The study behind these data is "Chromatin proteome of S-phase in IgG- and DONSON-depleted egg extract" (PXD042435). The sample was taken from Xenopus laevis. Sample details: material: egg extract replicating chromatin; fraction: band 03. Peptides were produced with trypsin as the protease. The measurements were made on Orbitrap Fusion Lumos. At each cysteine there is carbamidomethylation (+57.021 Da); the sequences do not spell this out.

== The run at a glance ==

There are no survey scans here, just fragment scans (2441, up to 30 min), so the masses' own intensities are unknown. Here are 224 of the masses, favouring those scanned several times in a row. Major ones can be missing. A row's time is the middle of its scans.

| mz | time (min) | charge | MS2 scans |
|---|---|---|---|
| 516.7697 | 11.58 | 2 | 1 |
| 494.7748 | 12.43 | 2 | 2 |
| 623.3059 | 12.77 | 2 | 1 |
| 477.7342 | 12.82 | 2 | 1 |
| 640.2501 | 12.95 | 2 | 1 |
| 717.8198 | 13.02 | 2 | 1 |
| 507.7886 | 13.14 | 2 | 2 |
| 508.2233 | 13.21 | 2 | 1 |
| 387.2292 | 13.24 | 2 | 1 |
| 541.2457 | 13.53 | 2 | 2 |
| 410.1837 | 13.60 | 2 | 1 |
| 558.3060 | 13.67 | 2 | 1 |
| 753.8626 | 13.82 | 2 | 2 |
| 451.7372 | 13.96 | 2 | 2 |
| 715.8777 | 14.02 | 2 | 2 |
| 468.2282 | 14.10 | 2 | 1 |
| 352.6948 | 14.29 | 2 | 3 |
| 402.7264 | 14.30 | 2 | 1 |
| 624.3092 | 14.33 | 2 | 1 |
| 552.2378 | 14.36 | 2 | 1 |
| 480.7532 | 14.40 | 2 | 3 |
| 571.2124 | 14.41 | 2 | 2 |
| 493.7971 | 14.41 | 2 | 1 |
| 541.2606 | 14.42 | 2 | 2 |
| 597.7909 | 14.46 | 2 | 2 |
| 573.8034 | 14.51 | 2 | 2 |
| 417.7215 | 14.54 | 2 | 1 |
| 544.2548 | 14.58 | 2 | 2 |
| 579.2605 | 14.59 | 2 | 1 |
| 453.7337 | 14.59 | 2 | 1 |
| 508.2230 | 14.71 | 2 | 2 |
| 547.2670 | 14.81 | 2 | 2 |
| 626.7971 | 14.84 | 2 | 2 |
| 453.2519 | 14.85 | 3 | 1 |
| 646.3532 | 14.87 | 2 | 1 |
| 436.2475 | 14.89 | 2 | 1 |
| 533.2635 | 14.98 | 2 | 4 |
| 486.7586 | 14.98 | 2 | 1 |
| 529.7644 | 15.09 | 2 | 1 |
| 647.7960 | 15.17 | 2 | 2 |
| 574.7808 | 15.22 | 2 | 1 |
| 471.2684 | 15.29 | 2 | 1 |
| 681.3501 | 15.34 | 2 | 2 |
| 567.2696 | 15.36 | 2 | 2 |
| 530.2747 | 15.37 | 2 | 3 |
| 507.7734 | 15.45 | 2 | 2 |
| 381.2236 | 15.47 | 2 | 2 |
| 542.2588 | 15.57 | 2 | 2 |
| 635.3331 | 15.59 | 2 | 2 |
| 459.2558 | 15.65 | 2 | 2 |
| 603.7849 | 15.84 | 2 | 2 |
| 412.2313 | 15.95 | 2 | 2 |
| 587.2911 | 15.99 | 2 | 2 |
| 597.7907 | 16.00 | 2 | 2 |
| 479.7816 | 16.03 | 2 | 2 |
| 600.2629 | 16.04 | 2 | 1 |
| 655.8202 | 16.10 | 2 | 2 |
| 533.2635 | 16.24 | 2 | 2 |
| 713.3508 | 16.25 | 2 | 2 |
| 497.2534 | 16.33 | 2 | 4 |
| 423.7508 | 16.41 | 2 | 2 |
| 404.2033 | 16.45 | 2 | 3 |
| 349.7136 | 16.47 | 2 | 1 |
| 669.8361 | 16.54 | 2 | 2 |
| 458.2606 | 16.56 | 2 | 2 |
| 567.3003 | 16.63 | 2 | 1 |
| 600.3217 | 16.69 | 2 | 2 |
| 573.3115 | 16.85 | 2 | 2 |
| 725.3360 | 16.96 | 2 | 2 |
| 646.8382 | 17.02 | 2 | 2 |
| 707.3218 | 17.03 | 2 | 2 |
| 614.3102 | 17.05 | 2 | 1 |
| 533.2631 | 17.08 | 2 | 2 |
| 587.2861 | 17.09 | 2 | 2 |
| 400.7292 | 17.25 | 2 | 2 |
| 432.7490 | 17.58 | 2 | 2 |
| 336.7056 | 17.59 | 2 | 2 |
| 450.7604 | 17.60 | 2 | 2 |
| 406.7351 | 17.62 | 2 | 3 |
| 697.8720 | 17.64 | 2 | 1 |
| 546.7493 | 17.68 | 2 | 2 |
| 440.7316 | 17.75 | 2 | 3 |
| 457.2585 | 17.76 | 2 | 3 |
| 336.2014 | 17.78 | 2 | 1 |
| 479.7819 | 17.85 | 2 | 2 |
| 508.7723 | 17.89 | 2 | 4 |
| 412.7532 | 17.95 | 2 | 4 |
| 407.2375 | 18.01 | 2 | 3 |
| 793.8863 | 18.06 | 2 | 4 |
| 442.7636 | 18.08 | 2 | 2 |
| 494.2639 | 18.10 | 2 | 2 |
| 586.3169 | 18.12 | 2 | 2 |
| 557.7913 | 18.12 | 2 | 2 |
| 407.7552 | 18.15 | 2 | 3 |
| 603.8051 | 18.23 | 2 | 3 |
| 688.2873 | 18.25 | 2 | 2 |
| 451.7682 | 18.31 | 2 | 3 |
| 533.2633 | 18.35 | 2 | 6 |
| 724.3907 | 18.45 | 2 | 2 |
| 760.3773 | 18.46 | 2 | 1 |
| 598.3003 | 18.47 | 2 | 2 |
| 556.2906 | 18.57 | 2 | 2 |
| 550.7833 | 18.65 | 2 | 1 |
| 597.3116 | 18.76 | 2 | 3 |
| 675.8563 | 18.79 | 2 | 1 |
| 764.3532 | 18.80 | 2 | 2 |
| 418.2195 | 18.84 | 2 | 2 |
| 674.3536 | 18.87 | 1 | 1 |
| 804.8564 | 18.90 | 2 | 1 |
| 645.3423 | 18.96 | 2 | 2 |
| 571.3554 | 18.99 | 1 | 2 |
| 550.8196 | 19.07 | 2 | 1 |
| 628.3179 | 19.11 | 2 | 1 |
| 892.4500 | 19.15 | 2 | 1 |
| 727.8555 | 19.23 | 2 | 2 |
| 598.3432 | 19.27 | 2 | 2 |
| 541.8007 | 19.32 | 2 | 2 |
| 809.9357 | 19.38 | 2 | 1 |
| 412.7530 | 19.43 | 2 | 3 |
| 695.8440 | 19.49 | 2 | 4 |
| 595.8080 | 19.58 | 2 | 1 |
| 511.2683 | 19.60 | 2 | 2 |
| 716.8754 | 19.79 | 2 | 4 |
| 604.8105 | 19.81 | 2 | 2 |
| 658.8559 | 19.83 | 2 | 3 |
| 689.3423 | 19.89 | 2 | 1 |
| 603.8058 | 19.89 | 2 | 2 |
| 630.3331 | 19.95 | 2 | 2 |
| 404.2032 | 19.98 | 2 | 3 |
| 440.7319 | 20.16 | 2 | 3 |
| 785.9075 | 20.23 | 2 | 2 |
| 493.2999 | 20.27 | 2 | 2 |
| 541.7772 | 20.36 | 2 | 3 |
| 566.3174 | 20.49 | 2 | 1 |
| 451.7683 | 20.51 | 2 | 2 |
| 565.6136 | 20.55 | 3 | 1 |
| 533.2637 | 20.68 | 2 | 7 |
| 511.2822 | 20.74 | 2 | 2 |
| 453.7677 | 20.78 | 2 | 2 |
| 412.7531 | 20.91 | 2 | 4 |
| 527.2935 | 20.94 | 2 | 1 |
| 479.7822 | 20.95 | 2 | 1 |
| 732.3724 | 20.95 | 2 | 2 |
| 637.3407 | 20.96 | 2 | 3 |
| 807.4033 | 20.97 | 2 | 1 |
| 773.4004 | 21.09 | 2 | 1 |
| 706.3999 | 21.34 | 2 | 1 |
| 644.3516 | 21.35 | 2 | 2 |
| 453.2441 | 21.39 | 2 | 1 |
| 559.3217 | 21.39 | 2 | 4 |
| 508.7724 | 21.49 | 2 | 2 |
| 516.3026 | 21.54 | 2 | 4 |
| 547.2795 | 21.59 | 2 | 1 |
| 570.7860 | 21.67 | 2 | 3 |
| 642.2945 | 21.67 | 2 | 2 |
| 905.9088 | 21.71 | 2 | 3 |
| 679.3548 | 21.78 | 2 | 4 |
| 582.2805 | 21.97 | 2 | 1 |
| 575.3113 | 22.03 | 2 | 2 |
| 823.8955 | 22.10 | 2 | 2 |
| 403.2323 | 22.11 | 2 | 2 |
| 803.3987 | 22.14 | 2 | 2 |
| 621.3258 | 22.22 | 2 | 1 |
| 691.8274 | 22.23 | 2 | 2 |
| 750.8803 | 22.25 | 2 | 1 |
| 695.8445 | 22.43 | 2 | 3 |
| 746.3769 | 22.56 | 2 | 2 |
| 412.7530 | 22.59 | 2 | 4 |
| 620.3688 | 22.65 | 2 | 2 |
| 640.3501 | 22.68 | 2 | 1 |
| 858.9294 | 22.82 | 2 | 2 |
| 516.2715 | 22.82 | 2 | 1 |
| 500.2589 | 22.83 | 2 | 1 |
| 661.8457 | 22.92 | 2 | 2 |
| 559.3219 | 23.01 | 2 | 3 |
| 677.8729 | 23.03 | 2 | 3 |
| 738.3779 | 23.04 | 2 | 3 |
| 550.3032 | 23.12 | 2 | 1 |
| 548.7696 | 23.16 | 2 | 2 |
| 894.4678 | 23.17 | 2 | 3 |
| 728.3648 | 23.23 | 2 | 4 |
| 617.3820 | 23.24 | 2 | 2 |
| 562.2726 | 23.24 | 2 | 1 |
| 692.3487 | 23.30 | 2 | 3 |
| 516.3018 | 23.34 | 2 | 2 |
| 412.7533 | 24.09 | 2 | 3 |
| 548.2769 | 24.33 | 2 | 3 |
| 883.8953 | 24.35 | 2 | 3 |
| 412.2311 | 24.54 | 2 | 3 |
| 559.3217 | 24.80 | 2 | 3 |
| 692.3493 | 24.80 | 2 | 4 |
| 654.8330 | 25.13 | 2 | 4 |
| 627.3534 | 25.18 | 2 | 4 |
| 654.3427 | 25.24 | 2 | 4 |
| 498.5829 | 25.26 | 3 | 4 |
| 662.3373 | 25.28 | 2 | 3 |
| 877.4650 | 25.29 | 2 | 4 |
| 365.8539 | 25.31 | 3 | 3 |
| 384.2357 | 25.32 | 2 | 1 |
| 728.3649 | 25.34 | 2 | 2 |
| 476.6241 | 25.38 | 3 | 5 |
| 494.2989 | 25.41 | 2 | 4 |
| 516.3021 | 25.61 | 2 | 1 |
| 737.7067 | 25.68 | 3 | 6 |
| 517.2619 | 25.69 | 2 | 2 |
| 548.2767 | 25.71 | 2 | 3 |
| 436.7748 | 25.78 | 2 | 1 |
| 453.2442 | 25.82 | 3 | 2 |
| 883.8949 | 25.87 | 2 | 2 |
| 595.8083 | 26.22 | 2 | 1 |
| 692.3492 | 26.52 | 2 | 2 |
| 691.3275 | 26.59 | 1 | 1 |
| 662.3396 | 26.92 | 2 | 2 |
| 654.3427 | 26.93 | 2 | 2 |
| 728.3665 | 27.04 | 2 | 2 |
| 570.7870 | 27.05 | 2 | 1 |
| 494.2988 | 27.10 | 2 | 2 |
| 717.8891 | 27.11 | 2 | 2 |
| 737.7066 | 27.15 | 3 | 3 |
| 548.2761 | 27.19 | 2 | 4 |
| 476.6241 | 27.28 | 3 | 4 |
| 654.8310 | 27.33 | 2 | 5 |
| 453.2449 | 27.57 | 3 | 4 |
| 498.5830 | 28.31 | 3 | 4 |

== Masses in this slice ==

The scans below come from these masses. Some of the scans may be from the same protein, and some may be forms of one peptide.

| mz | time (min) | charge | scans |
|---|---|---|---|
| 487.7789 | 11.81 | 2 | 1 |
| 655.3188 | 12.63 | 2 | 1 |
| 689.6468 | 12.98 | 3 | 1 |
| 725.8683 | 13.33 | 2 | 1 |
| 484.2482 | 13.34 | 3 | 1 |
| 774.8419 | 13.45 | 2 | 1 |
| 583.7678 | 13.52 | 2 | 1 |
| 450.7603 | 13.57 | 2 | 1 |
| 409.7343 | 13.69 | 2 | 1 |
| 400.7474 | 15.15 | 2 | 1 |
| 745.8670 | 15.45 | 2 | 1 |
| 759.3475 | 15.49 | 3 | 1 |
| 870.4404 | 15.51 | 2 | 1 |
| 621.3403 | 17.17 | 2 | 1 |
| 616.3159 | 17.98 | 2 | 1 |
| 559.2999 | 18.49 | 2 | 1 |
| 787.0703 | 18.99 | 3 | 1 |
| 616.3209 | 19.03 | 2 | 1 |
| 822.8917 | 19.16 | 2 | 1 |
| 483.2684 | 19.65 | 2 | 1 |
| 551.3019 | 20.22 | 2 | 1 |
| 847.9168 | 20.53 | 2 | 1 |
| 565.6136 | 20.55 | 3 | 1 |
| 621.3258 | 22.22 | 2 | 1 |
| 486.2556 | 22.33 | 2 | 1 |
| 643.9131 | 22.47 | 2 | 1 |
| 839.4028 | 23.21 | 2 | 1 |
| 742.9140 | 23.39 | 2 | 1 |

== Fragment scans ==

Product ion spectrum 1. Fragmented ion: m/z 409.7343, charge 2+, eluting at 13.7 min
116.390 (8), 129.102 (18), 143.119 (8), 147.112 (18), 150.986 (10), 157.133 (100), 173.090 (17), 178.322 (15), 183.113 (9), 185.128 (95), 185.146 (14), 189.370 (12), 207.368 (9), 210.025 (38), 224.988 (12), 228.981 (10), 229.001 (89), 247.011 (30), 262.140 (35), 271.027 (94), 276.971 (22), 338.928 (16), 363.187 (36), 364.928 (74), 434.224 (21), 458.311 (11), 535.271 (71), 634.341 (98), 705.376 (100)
Interpretation: IAVTATDK (prob. 99%)
Peak annotations: y1 +K = 147.112, y2 +D = 262.140, y3 +T = 363.187, y4 +A = 434.224, y5 +T = 535.271, y6 +V = 634.341, y7 +A = 705.376, b2 +IA = 185.128, y1-H2O = 129.102, a2 = 157.133, internal TA = 173.090

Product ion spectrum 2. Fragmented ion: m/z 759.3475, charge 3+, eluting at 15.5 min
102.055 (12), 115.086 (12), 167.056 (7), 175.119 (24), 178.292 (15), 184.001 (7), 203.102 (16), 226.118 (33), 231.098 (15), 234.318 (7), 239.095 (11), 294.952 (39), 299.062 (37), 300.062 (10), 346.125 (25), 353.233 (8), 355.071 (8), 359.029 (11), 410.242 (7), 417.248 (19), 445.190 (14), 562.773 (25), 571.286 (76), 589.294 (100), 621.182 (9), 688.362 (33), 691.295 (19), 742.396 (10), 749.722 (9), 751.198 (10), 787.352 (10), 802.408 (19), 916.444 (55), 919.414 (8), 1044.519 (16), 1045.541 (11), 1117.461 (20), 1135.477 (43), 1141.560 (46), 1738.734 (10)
Interpretation: TEDVKGDSSSEPQNNVGDLER (prob. 99%)
Peak annotations: y1 +R = 175.119, y3 +LE = 417.248, y5 +GD = 589.294, y6 +V = 688.362, y7 +N = 802.408, y8 +N = 916.444, y9 +Q = 1044.519, y10 +P = 1141.560, y10 2+ = 571.286, b2 +TE = 231.098, b3 +D = 346.125, b4 +V = 445.190, b11 = 1135.477, y10-NH3 2+ = 562.773, b11-H2O = 1117.461, a2 = 203.102, internal PQ = 226.118, immonium E = 102.055

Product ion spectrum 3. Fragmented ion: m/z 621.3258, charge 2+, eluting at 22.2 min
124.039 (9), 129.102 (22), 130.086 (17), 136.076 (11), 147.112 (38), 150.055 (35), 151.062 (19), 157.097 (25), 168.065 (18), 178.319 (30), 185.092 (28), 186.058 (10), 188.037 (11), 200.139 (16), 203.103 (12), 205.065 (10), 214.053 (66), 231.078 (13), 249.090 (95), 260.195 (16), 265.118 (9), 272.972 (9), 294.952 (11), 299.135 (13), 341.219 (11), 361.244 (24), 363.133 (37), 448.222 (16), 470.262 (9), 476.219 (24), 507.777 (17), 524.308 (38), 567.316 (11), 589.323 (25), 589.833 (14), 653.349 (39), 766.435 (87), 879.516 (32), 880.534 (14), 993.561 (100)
Interpretation: TM(ox)NLLEYTIK (prob. 99%)
Peak annotations: y1 +K = 147.112, y2 +I = 260.195, y3 +T = 361.244, y4 +Y = 524.308, y5 +E = 653.349, y6 +L = 766.435, y7 +L = 879.516, y8 +N = 993.561, b2 +TM(ox) = 249.090, b3 +N = 363.133, b4 +L = 476.219, y1-H2O = 129.102, y1-NH3 = 130.086, b2-CH4SO = 185.092, b2-H2O = 231.078, b3-CH4SO = 299.135, a4 = 448.222, precursor-CH4SO 2+ = 589.323, internal YT = 265.118, internal NLL = 341.219, internal NLLE = 470.262, immonium Y = 136.076

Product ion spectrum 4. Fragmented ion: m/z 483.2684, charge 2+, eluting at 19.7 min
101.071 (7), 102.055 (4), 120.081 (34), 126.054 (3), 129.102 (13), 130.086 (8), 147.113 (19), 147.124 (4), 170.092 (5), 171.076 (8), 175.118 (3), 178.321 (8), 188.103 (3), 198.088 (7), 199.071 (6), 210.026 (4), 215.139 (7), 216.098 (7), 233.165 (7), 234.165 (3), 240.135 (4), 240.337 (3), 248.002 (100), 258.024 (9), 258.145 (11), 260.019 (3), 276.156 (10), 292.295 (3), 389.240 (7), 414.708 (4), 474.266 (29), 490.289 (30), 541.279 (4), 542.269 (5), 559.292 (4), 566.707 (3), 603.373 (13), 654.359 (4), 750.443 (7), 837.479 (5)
Interpretation: QSFITLEK (prob. 99%)
Peak annotations: y1 +K = 147.113, y2 +E = 276.156, y3 +L = 389.240, y4 +T = 490.289, y5 +I = 603.373, y6 +F = 750.443, y7 +S = 837.479, b2 +QS = 216.098, y1-H2O = 129.102, y1-NH3 = 130.086, y2-H2O = 258.145, b2-H2O = 198.088, b2-NH3 = 199.071, b5-H2O = 559.292, a1 = 101.071, a2 = 188.103, precursor-H2O 2+ = 474.266, internal IT = 215.139, immonium E = 102.055, immonium F = 120.081

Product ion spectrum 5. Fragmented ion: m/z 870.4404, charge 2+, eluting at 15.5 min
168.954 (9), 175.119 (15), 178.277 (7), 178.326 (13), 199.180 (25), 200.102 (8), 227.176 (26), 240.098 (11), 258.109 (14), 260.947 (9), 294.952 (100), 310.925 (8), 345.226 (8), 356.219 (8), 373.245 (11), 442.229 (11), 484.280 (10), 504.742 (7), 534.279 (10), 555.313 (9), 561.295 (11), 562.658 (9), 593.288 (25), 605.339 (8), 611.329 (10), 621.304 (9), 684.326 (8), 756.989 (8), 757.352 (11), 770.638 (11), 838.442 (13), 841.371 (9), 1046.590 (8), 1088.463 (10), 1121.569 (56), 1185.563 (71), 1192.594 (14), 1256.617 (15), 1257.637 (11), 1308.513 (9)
Interpretation: LLEQAPTQM(ox)THEAVR (prob. 99%)
Peak annotations: y1 +R = 175.119, y3 +AV = 345.226, y5 +HE = 611.329, y10 = 1185.563, y10 2+ = 593.288, y11 +A = 1256.617, y13 2+ +EQ = 757.352, b2 +LL = 227.176, b3 +E = 356.219, b4 +Q = 484.280, b5 +A = 555.313, y10-CH4SO = 1121.569, y12-NH3 2+ = 684.326, a2 = 199.180, precursor-CH4SO 2+ = 838.442, internal LEQA = 442.229

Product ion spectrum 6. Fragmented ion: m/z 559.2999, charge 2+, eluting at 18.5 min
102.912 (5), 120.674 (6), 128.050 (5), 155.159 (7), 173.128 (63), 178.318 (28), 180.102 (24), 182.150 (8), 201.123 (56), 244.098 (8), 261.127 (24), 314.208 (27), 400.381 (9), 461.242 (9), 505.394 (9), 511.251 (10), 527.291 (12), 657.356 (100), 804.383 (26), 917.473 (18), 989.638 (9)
Interpretation: SLLM(ox)PENAVK (prob. 90%)
Peak annotations: y6 = 657.356, y7 +M(ox) = 804.383, y8 +L = 917.473, b2 +SL = 201.123, b3 +L = 314.208, b4 +M(ox) = 461.242, a2 = 173.128, internal LM(ox) = 261.127, internal PENAV = 511.251

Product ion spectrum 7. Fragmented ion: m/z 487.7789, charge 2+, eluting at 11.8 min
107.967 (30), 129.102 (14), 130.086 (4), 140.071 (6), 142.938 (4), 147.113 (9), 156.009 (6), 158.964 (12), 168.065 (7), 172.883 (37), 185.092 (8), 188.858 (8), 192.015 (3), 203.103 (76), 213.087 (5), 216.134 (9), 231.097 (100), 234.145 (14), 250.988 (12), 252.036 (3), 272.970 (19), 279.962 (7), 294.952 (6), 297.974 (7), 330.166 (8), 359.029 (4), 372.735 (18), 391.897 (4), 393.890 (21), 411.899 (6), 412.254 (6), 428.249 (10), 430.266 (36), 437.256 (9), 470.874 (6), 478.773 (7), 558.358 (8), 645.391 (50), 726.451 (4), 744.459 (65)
Interpretation: TEVSKPVSK (prob. 99%)
Peak annotations: y1 +K = 147.113, y2 +S = 234.145, y4 +PV = 430.266, y5 +K = 558.358, y6 +S = 645.391, y7 +V = 744.459, y7 2+ = 372.735, y8 2+ +E = 437.256, b2 +TE = 231.097, b3 +V = 330.166, y1-H2O = 129.102, y1-NH3 = 130.086, y2-H2O = 216.134, y4-H2O = 412.254, y7-H2O = 726.451, y8-H2O 2+ = 428.249, b2-H2O = 213.087, a2 = 203.103, precursor-H2O 2+ = 478.773

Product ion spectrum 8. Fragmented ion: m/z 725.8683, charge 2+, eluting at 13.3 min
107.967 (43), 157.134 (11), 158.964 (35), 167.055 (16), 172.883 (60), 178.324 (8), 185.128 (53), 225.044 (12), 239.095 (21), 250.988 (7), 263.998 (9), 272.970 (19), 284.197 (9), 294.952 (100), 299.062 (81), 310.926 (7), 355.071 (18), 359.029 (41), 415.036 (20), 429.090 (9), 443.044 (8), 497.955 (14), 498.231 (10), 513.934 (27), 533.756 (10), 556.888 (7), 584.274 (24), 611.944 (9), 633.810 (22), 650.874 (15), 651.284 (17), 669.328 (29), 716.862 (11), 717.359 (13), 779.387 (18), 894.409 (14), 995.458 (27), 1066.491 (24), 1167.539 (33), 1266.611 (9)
Against scan 1, the neutral mass is about 632.27 Da heavier. Shared peaks include scan 1's b2. Moved by the same mass: that scan's y1 to 779.387 (y6 here), y2 to 894.409 (y7 here), y3 to 995.458 (y8 here), y4 to 1066.491 (y9 here), y5 to 1167.539 (y10 here).
Interpretation: IAVTATDKNTCTR (prob. 99%)
Peak annotations: y5 = 651.284, y6 +K = 779.387, y7 +D = 894.409, y8 +T = 995.458, y8 2+ = 498.231, y9 +A = 1066.491, y9 2+ = 533.756, y10 +T = 1167.539, y10 2+ = 584.274, y11 +V = 1266.611, y11 2+ = 633.810, y12 2+ +A = 669.328, b2 +IA = 185.128, b3 +V = 284.197, a2 = 157.134, precursor-H2O 2+ = 716.862, precursor-NH3 2+ = 717.359

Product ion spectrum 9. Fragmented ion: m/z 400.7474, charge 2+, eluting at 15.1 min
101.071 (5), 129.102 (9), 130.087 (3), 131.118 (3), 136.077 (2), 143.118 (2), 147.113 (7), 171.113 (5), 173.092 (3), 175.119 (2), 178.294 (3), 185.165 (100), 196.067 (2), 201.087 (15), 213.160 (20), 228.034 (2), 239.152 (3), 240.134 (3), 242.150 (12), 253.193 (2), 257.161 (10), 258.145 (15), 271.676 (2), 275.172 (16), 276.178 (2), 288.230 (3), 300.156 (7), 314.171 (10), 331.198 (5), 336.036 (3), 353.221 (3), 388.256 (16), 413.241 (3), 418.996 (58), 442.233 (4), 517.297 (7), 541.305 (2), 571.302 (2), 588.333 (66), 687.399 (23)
Interpretation: IVAELQK (prob. 99%)
Peak annotations: y1 +K = 147.113, y2 +Q = 275.172, y3 +L = 388.256, y4 +E = 517.297, y5 +A = 588.333, y6 +V = 687.399, b2 +IV = 213.160, b4 +AE = 413.241, y1-H2O = 129.102, y1-NH3 = 130.087, y2-H2O = 257.161, y2-NH3 = 258.145, y5-NH3 = 571.302, a2 = 185.165, internal VA-CO = 143.118, internal VA = 171.113, internal AE-CO = 173.092, internal AE = 201.087, internal LQ = 242.150, internal VAE = 300.156, internal AEL = 314.171, internal AELQ = 442.233, immonium Q = 101.071

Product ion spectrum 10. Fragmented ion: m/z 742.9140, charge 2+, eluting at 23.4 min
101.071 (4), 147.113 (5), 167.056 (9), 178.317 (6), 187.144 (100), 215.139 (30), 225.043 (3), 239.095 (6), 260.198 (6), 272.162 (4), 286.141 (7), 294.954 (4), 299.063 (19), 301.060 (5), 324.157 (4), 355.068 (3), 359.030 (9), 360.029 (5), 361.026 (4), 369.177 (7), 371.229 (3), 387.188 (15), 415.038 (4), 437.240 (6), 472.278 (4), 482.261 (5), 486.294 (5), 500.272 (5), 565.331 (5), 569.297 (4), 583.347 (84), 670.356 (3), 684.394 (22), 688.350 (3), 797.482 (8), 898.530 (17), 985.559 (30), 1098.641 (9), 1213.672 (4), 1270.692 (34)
Interpretation: TIGDLSTLTPPEIK (prob. 99%)
Peak annotations: y1 +K = 147.113, y2 +I = 260.198, y4 +PE = 486.294, y5 +P = 583.347, y6 +T = 684.394, y7 +L = 797.482, y8 +T = 898.530, y9 +S = 985.559, y10 +L = 1098.641, y11 +D = 1213.672, y12 +G = 1270.692, b2 +TI = 215.139, b3 +G = 272.162, b4 +D = 387.188, b5 +L = 500.272, b7 +ST = 688.350, y3-H2O = 371.229, y5-H2O = 565.331, b4-H2O = 369.177, b5-H2O = 482.261, b6-H2O = 569.297, a2 = 187.144, a5 = 472.278, internal IGD = 286.141, internal PPE = 324.157, internal PPEI = 437.240

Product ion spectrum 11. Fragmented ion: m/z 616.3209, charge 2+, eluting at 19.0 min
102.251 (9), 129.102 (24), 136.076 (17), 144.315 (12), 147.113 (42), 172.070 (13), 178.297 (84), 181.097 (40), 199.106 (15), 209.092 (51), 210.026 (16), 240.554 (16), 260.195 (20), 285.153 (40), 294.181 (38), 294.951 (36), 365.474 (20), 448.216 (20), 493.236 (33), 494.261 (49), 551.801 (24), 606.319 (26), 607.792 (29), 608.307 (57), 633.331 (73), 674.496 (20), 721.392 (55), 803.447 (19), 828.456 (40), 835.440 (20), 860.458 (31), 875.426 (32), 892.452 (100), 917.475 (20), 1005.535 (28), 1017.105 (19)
Interpretation: EPLGNLNSM(ox)LK (prob. 99%)
Peak annotations: y1 +K = 147.113, y2 +L = 260.195, y4 +SM(ox) = 494.261, y5 +N = 608.307, y6 +L = 721.392, y7 +N = 835.440, y8 +G = 892.452, y9 +L = 1005.535, y10 2+ +P = 551.801, y1-H2O = 129.102, y8-CH4SO = 828.456, y8-NH3 = 875.426, b2-H2O = 209.092, b5-H2O = 493.236, b6-H2O = 606.319, a2 = 199.106, internal GN = 172.070, internal LGN = 285.153

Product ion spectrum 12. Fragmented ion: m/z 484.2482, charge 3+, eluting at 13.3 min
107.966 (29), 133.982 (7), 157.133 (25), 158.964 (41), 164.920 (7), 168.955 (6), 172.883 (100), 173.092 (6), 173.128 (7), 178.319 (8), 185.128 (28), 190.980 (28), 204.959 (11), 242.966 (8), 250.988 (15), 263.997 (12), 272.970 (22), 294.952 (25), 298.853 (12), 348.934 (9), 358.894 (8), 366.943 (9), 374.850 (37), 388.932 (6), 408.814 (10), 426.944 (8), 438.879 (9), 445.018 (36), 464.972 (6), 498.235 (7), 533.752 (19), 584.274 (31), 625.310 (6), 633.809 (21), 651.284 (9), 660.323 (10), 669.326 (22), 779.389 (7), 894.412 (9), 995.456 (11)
The same neutral mass as scan 8, in a different charge state and at about the same time. The peaks in common include scan 8's y6, y7, y8, y8 2+, y9 2+, y10 2+, y11 2+ and y12 2+.
Interpretation: IAVTATDKNTCTR (prob. 99%)
Peak annotations: y5 = 651.284, y6 +K = 779.389, y7 +D = 894.412, y8 +T = 995.456, y8 2+ = 498.235, y9 2+ +A = 533.752, y10 2+ +T = 584.274, y11 2+ +V = 633.809, y12 2+ +A = 669.326, b2 +IA = 185.128, y12-H2O 2+ = 660.323, a2 = 157.133

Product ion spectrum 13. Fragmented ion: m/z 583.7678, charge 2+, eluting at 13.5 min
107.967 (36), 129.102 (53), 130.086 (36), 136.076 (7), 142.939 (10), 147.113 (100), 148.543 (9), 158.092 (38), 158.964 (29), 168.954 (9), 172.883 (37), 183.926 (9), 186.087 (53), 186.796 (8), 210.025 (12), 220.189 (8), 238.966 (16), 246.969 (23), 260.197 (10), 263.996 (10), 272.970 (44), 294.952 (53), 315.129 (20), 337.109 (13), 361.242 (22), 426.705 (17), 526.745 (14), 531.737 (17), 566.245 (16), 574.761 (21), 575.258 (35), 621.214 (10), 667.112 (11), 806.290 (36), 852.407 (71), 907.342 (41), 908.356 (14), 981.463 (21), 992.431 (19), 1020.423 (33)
Interpretation: NAEPQEDTIK with a sodium ion in place of a proton (+21.982 Da) (unlocalised) (prob. 90%)
Peak annotations: y1 +K = 147.113, y2 +I = 260.197, y3 +T = 361.242, y7 = 852.407, y7 2+ = 426.705, y9 2+ +AE = 526.745, b2 +NA = 186.087, b3 +E = 315.129, b7 = 806.290, b8 +T = 907.342, b9 +I = 1020.423, y1-H2O = 129.102, y1-NH3 = 130.086, a2 = 158.092, a9 = 992.431, precursor-H2O 2+ = 574.761, precursor-NH3 2+ = 575.258

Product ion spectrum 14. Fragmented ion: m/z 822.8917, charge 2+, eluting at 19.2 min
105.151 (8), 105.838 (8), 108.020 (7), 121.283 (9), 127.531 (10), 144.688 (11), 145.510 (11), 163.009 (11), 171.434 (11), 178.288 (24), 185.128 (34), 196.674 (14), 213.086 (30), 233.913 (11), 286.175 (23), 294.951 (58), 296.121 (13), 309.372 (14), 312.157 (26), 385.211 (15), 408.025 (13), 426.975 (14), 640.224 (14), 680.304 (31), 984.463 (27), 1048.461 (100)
Interpretation: LATPDVPENVAM(ox)EDK (prob. 60%)
Peak annotations: y9 = 1048.461, y12 2+ +PDV = 680.304, b2 +LA = 185.128, b3 +T = 286.175, y9-CH4SO = 984.463, internal PDV = 312.157

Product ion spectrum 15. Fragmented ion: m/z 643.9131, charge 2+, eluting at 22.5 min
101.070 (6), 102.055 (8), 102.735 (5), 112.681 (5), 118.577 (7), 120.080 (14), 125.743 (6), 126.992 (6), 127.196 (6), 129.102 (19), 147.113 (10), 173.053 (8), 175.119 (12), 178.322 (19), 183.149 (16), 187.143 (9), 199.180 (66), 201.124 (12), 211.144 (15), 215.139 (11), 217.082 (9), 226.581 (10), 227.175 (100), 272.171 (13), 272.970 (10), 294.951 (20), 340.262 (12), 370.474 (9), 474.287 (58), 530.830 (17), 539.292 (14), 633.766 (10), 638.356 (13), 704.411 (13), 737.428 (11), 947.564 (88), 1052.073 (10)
Interpretation: LIIPLVVHSAPK (prob. 99%)
Peak annotations: y1 +K = 147.113, y5 = 539.292, y6 +V = 638.356, y7 +V = 737.428, y9 +PL = 947.564, y9 2+ = 474.287, y10 2+ +I = 530.830, b2 +LI = 227.175, b3 +I = 340.262, y1-H2O = 129.102, a2 = 199.180, internal IP-CO = 183.149, internal IP = 211.144

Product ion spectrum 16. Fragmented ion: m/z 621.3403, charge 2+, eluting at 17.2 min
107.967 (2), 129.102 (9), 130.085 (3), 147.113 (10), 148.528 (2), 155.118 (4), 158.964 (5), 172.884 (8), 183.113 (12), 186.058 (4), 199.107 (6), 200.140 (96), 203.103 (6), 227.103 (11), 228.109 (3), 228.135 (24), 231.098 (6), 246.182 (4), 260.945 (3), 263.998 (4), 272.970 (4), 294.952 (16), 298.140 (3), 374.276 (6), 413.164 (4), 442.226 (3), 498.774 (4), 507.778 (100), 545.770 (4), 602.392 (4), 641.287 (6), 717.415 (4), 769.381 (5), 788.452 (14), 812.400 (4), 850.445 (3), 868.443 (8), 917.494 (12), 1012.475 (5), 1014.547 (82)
Interpretation: NLPEADLDKVK (prob. 99%)
Peak annotations: y1 +K = 147.113, y2 +V = 246.182, y3 +K = 374.276, y5 +LD = 602.392, y6 +D = 717.415, y7 +A = 788.452, y8 +E = 917.494, y9 +P = 1014.547, y9 2+ = 507.778, b2 +NL = 228.135, y1-H2O = 129.102, y1-NH3 = 130.085, y9-H2O 2+ = 498.774, a2 = 200.140, internal PE-CO = 199.107, internal PE = 227.103, internal PEA = 298.140, internal PEAD = 413.164

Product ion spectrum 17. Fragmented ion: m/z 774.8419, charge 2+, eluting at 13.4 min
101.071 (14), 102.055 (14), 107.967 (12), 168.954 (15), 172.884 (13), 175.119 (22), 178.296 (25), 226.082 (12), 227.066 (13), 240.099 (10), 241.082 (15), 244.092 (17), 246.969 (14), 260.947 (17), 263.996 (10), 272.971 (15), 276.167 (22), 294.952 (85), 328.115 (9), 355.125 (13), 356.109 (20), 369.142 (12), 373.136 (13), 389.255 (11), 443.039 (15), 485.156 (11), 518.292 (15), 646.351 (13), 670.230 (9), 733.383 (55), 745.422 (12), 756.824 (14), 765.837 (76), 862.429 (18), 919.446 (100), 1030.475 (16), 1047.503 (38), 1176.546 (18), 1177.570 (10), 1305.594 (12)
Interpretation: QDEEQGESQEITR (prob. 99%)
Peak annotations: y1 +R = 175.119, y2 +T = 276.167, y3 +I = 389.255, y4 +E = 518.292, y5 +Q = 646.351, y6 +S = 733.383, y7 +E = 862.429, y8 +G = 919.446, y9 +Q = 1047.503, y10 +E = 1176.546, y11 +E = 1305.594, b2 +QD = 244.092, b3 +E = 373.136, y9-NH3 = 1030.475, b2-H2O = 226.082, b2-NH3 = 227.066, b3-H2O = 355.125, b3-NH3 = 356.109, b4-NH3 = 485.156, b6-NH3 = 670.230, a1 = 101.071, precursor-H2O 2+ = 765.837, immonium E = 102.055

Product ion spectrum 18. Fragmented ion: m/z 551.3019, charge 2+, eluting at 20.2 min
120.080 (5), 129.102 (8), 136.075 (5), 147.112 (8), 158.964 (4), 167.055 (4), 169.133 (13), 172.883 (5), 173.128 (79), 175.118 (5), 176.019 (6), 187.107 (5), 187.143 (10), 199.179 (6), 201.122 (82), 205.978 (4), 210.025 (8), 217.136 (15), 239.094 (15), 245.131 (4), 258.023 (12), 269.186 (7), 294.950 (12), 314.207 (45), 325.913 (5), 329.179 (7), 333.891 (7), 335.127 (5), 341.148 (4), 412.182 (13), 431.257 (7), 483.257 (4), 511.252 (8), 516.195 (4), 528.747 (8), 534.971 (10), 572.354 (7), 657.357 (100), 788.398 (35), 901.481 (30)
Against scan 6, the neutral mass is about 16.00 Da lighter. The peaks in common include that scan's b2, b3 and y6. Moved by the same mass: that scan's y7 to 788.398, y8 to 901.481.
Interpretation: SLLMPENAVK (prob. 99%)
Peak annotations: y1 +K = 147.112, y4 +NAV = 431.257, y6 +PE = 657.357, y6 2+ = 329.179, y7 +M = 788.398, y8 +L = 901.481, b2 +SL = 201.122, b3 +L = 314.207, y1-H2O = 129.102, a2 = 173.128, internal LM-CO = 217.136, internal LM = 245.131, internal PEN = 341.148, internal PENA = 412.182, internal PENAV = 511.252

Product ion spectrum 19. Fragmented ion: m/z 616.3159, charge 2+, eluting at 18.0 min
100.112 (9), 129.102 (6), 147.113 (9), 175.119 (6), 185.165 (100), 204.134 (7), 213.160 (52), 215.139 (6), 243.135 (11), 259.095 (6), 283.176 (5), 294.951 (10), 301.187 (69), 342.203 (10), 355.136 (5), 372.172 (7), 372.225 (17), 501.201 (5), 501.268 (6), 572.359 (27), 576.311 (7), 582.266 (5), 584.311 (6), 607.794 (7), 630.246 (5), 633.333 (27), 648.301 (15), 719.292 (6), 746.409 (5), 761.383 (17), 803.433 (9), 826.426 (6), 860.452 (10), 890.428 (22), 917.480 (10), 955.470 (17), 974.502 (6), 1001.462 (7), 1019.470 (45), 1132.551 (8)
Interpretation: VLEELM(ox)EAPGK (prob. 99%)
Peak annotations: y1 +K = 147.113, y2 +G = 204.134, y3 +P = 301.187, y4 +A = 372.225, y5 +E = 501.268, y6 +M(ox) = 648.301, y7 +L = 761.383, y8 +E = 890.428, y9 +E = 1019.470, y10 +L = 1132.551, b2 +VL = 213.160, b3 +E = 342.203, y1-H2O = 129.102, y3-H2O = 283.176, y8-CH4SO = 826.426, y9-CH4SO = 955.470, y9-H2O = 1001.462, a2 = 185.165, internal LE-CO = 215.139, internal LE = 243.135

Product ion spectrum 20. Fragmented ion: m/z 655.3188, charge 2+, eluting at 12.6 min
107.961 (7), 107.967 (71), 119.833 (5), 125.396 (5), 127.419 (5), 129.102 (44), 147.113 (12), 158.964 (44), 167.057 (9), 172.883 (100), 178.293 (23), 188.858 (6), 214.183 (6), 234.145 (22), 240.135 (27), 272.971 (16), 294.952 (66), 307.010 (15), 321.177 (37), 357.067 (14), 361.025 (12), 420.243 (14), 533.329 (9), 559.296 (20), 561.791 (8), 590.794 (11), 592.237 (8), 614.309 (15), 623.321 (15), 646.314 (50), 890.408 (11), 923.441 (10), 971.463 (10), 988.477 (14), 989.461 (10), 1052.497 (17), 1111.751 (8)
Interpretation: EKENM(ox)ELVSSK (prob. 99%)
Peak annotations: y1 +K = 147.113, y2 +S = 234.145, y3 +S = 321.177, y4 +V = 420.243, y5 +L = 533.329, y8 +NM(ox)E = 923.441, y9 +E = 1052.497, y10 2+ +K = 590.794, b7 = 890.408, b8 +V = 989.461, y1-H2O = 129.102, b2-H2O = 240.135, b8-H2O = 971.463, precursor-CH4SO 2+ = 623.321, precursor-H2O 2+ = 646.314

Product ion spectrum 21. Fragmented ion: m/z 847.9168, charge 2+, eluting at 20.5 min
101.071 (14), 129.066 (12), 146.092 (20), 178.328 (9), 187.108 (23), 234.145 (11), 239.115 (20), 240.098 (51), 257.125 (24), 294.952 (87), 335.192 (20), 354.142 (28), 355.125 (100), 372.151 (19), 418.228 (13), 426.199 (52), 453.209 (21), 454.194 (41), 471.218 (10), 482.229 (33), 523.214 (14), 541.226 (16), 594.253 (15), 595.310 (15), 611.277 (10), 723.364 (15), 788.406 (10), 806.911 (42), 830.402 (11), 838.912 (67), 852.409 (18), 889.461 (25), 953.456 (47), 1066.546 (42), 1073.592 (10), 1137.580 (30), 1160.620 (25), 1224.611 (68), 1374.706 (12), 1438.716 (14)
Interpretation: QQDVSALTEQLM(ox)TSK (prob. 99%)
Peak annotations: y2 +SK = 234.145, y3 +T = 335.192, y4 +M(ox) = 482.229, y5 +L = 595.310, y6 +Q = 723.364, y7 +E = 852.409, y8 +T = 953.456, y9 +L = 1066.546, y10 +A = 1137.580, y11 +S = 1224.611, y13 +DV = 1438.716, b2 +QQ = 257.125, b3 +D = 372.151, b4 +V = 471.218, y4-CH4SO = 418.228, y8-CH4SO = 889.461, y11-CH4SO = 1160.620, y13-CH4SO = 1374.706, b2-H2O = 239.115, b2-NH3 = 240.098, b3-H2O = 354.142, b3-NH3 = 355.125, b4-H2O = 453.209, b4-NH3 = 454.194, b5-NH3 = 541.226, b6-H2O = 611.277, a1 = 101.071, precursor-H2O 2+ = 838.912, internal VS = 187.108

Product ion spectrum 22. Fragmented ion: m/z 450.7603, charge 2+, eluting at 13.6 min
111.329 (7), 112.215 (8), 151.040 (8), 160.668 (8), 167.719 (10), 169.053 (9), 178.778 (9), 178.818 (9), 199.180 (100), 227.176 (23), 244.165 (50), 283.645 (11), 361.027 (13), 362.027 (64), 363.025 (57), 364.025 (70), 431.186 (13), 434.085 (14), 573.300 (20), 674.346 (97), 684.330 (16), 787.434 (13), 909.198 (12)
Interpretation: LLTSNQPK (prob. 90%)
Peak annotations: y2 +PK = 244.165, y5 +SNQ = 573.300, y6 +T = 674.346, y7 +L = 787.434, b2 +LL = 227.176, a2 = 199.180, internal TSNQ = 431.186

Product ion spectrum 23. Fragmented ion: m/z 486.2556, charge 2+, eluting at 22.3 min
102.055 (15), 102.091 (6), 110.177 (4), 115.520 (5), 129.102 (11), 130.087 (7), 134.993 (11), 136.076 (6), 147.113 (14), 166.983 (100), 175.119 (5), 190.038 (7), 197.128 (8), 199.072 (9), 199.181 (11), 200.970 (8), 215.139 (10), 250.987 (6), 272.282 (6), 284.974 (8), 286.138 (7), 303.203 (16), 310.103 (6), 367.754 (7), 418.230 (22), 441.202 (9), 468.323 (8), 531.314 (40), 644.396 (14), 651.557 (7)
Interpretation: (pyro)-QSEILDGVK (prob. 99%)
Peak annotations: y1 +K = 147.113, y3 +GV = 303.203, y4 +D = 418.230, y5 +L = 531.314, y6 +I = 644.396, b2 +(pyro)-QS = 199.072, b4 +EI = 441.202, y1-H2O = 129.102, y1-NH3 = 130.087, b3-H2O = 310.103, internal LDG = 286.138, immonium E = 102.055

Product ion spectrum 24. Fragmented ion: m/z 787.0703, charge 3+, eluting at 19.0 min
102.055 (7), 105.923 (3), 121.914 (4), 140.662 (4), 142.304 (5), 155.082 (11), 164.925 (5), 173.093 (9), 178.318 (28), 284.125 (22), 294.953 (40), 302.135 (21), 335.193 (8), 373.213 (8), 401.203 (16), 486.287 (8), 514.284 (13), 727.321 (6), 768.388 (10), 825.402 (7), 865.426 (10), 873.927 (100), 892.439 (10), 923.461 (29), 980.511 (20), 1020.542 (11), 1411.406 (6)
Interpretation: ATEVLVPDSQEAVKVENSQTSK (prob. 90%)
Peak annotations: y3 +TSK = 335.193, y8 = 892.439, y9 +K = 1020.542, y15 2+ = 825.402, y16 2+ +P = 873.927, y17 2+ +V = 923.461, b2 +AT = 173.093, b3 +E = 302.135, b4 +V = 401.203, b5 +L = 514.284, y16-NH3 2+ = 865.426, b2-H2O = 155.082, b3-H2O = 284.125, immonium E = 102.055

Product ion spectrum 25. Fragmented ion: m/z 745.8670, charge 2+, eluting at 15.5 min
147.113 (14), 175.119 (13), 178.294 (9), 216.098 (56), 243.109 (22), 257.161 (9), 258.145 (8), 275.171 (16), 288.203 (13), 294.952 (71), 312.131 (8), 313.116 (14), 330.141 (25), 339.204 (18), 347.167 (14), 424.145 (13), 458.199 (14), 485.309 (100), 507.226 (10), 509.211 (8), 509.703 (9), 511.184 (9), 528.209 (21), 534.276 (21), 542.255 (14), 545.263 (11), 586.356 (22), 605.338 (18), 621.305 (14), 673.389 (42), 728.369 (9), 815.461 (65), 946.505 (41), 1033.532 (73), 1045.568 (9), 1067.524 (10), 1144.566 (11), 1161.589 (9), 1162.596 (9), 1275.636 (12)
Interpretation: TNNQSMAASTPLQK (prob. 99%)
Peak annotations: y1 +K = 147.113, y2 +Q = 275.171, y4 +PL = 485.309, y5 +T = 586.356, y6 +S = 673.389, y8 +AA = 815.461, y9 +M = 946.505, y10 +S = 1033.532, y11 +Q = 1161.589, y12 +N = 1275.636, b2 +TN = 216.098, b3 +N = 330.141, b4 +Q = 458.199, y2-H2O = 257.161, y2-NH3 = 258.145, y11-NH3 = 1144.566, b3-H2O = 312.131, b3-NH3 = 313.116, b5-NH3 = 528.209, internal NQ = 243.109, internal PLQ = 339.204, y11 isotope = 1162.596

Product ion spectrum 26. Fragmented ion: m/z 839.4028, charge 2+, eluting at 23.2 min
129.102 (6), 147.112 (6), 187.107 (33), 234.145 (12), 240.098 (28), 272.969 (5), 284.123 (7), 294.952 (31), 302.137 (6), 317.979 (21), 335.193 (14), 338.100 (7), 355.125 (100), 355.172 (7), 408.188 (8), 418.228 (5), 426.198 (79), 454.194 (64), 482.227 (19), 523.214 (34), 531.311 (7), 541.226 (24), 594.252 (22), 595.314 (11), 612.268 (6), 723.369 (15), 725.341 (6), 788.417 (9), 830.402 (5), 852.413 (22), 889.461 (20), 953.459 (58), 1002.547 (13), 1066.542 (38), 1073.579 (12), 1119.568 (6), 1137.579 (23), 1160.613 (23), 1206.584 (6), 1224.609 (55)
Relative to scan 21, this peptide measures about 17.03 Da lighter. Recurring here: that scan's y4, y5, y6, y7, y8, y9, y10 and y11. Moved by the same mass: scan 21's b2 to 240.098, b3 to 355.125, b4 to 454.194.
Interpretation: (pyro)-QQDVSALTEQLM(ox)TSK (prob. 99%)
Peak annotations: y1 +K = 147.112, y2 +S = 234.145, y3 +T = 335.193, y4 +M(ox) = 482.227, y5 +L = 595.314, y6 +Q = 723.369, y7 +E = 852.413, y8 +T = 953.459, y9 +L = 1066.542, y10 +A = 1137.579, y11 +S = 1224.609, b2 +(pyro)-QQ = 240.098, b3 +D = 355.125, b4 +V = 454.194, b5 +S = 541.226, b6 +A = 612.268, b7 +L = 725.341, y1-H2O = 129.102, y4-CH4SO = 418.228, y5-CH4SO = 531.311, y7-CH4SO = 788.417, y8-CH4SO = 889.461, y9-CH4SO = 1002.547, y10-CH4SO = 1073.579, y10-H2O = 1119.568, y11-CH4SO = 1160.613, b3-NH3 = 338.100, b5-H2O = 523.214, b6-H2O = 594.252, a4 = 426.198, precursor-H2O 2+ = 830.402, internal VS = 187.107, internal DVS-H2O = 284.123, internal DVS = 302.137

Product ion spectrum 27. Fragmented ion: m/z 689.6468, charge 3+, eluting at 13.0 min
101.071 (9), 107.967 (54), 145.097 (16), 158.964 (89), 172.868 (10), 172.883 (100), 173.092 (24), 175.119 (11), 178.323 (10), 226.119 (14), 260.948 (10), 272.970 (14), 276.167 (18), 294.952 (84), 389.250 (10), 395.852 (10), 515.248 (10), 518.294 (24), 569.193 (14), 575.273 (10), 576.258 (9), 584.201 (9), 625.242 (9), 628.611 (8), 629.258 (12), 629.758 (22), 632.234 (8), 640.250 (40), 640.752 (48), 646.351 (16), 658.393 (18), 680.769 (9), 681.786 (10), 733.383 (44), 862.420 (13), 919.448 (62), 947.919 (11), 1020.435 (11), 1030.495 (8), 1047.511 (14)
Against scan 17, the neutral mass is about 518.25 Da heavier. Shared peaks include scan 17's y2, y3, y4, y5, y6, y7, y8 and y9.
Interpretation: ATAM(ox)KQDEEQGESQEITR (prob. 99%)
Peak annotations: y1 +R = 175.119, y2 +T = 276.167, y3 +I = 389.250, y4 +E = 518.294, y5 +Q = 646.351, y6 +S = 733.383, y7 +E = 862.420, y8 +G = 919.448, y9 +Q = 1047.511, y16 2+ = 947.919, b2 +AT = 173.092, b9 = 1020.435, y9-H2O 2+ = 515.248, b3-H2O = 226.119, a2 = 145.097, immonium Q = 101.071

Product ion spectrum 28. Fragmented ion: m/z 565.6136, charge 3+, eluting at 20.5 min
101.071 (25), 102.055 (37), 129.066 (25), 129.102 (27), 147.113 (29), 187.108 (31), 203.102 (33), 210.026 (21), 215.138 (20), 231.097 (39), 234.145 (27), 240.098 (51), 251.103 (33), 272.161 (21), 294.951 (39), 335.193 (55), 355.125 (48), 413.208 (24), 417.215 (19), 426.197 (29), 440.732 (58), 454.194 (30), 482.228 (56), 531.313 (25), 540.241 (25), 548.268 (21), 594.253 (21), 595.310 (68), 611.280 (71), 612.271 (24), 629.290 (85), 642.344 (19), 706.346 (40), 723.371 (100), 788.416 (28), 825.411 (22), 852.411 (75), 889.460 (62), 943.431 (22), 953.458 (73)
Same neutral mass as scan 21, at another charge and at about the same time. Shared peaks include scan 21's y2, y3, y4, y5, y6, y7 and y8.
Interpretation: QQDVSALTEQLM(ox)TSK (prob. 99%)
Peak annotations: y1 +K = 147.113, y2 +S = 234.145, y3 +T = 335.193, y4 +M(ox) = 482.228, y5 +L = 595.310, y6 +Q = 723.371, y7 +E = 852.411, y8 +T = 953.458, b6 = 629.290, y1-H2O = 129.102, y5-CH4SO = 531.313, y6-NH3 = 706.346, y7-CH4SO = 788.416, y8-CH4SO = 889.460, b2-NH3 = 240.098, b3-NH3 = 355.125, b4-NH3 = 454.194, b5-H2O = 540.241, b6-H2O = 611.280, b8-H2O = 825.411, a1 = 101.071, internal VS = 187.108, internal TE-CO = 203.102, internal LT = 215.138, internal TE = 231.097, internal SAL = 272.161, immonium E = 102.055

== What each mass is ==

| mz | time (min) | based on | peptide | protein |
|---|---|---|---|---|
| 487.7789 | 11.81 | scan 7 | TEVSKPVSK | rif1.S |
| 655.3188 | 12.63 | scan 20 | EKENM(ox)ELVSSK | rif1.S |
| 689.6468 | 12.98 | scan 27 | ATAM(ox)KQDEEQGESQEITR | rif1.S |
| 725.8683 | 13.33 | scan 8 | IAVTATDKNTCTR | rif1.S |
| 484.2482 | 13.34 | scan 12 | IAVTATDKNTCTR | rif1.S |
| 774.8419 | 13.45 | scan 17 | QDEEQGESQEITR | rif1.S |
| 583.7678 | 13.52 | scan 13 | NAEPQEDTIK plus a sodium ion in place of a proton (+21.982 Da), site not determined | rif1.S |
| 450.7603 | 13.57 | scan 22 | LLTSNQPK | rif1.S |
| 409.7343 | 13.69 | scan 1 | IAVTATDK | rif1.S |
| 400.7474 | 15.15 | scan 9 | IVAELQK | rif1.S |
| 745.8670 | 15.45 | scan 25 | TNNQSMAASTPLQK | rif1.S |
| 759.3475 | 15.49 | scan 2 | TEDVKGDSSSEPQNNVGDLER | rif1.S |
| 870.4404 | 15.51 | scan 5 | LLEQAPTQM(ox)THEAVR | rif1.S |
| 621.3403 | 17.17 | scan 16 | NLPEADLDKVK | rif1.S |
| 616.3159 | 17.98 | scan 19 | VLEELM(ox)EAPGK | rif1.S |
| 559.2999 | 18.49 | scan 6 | SLLM(ox)PENAVK | rif1.S |
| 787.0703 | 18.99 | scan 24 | ATEVLVPDSQEAVKVENSQTSK | rif1.S |
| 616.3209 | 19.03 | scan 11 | EPLGNLNSM(ox)LK | rif1.S |
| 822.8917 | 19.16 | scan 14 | LATPDVPENVAM(ox)EDK (uncertain) | rif1.S, if the peptide is right |
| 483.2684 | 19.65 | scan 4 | QSFITLEK | rif1.S |
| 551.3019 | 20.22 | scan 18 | SLLMPENAVK | rif1.S |
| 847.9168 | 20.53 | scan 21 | QQDVSALTEQLM(ox)TSK | rif1.S |
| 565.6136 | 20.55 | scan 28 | QQDVSALTEQLM(ox)TSK | rif1.S |
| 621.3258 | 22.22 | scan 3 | TM(ox)NLLEYTIK | rif1.S |
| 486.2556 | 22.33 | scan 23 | (pyro)-QSEILDGVK | rif1.S |
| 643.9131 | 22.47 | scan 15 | LIIPLVVHSAPK | rif1.S |
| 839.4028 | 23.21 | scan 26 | (pyro)-QQDVSALTEQLM(ox)TSK | rif1.S |
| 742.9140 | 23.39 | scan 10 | TIGDLSTLTPPEIK | rif1.S |

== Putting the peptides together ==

- Scans 1, 2, 3, 4, 5, 6, 7, 8, 9, 10, 11, 12, 13, 15, 16, 17, 18, 19, 20, 21, 22, 23, 24, 25, 26, 27 and 28: 23 peptides of replication Timing regulatory factor 1 S homeolog isoform X1 (rif1.S, A0A1L8EP28). These scans cover residues 109-121, 171-185, 189-200, 220-241, 385-398, 547-556, 794-804, 1200-1207, 1227-1268, 1275-1305, 1373-1381, 1410-1438, 1746-1755, 1817-1827, 2094-2101 and 2181-2194 of its 2326 residues. Scan 14 may belong here too.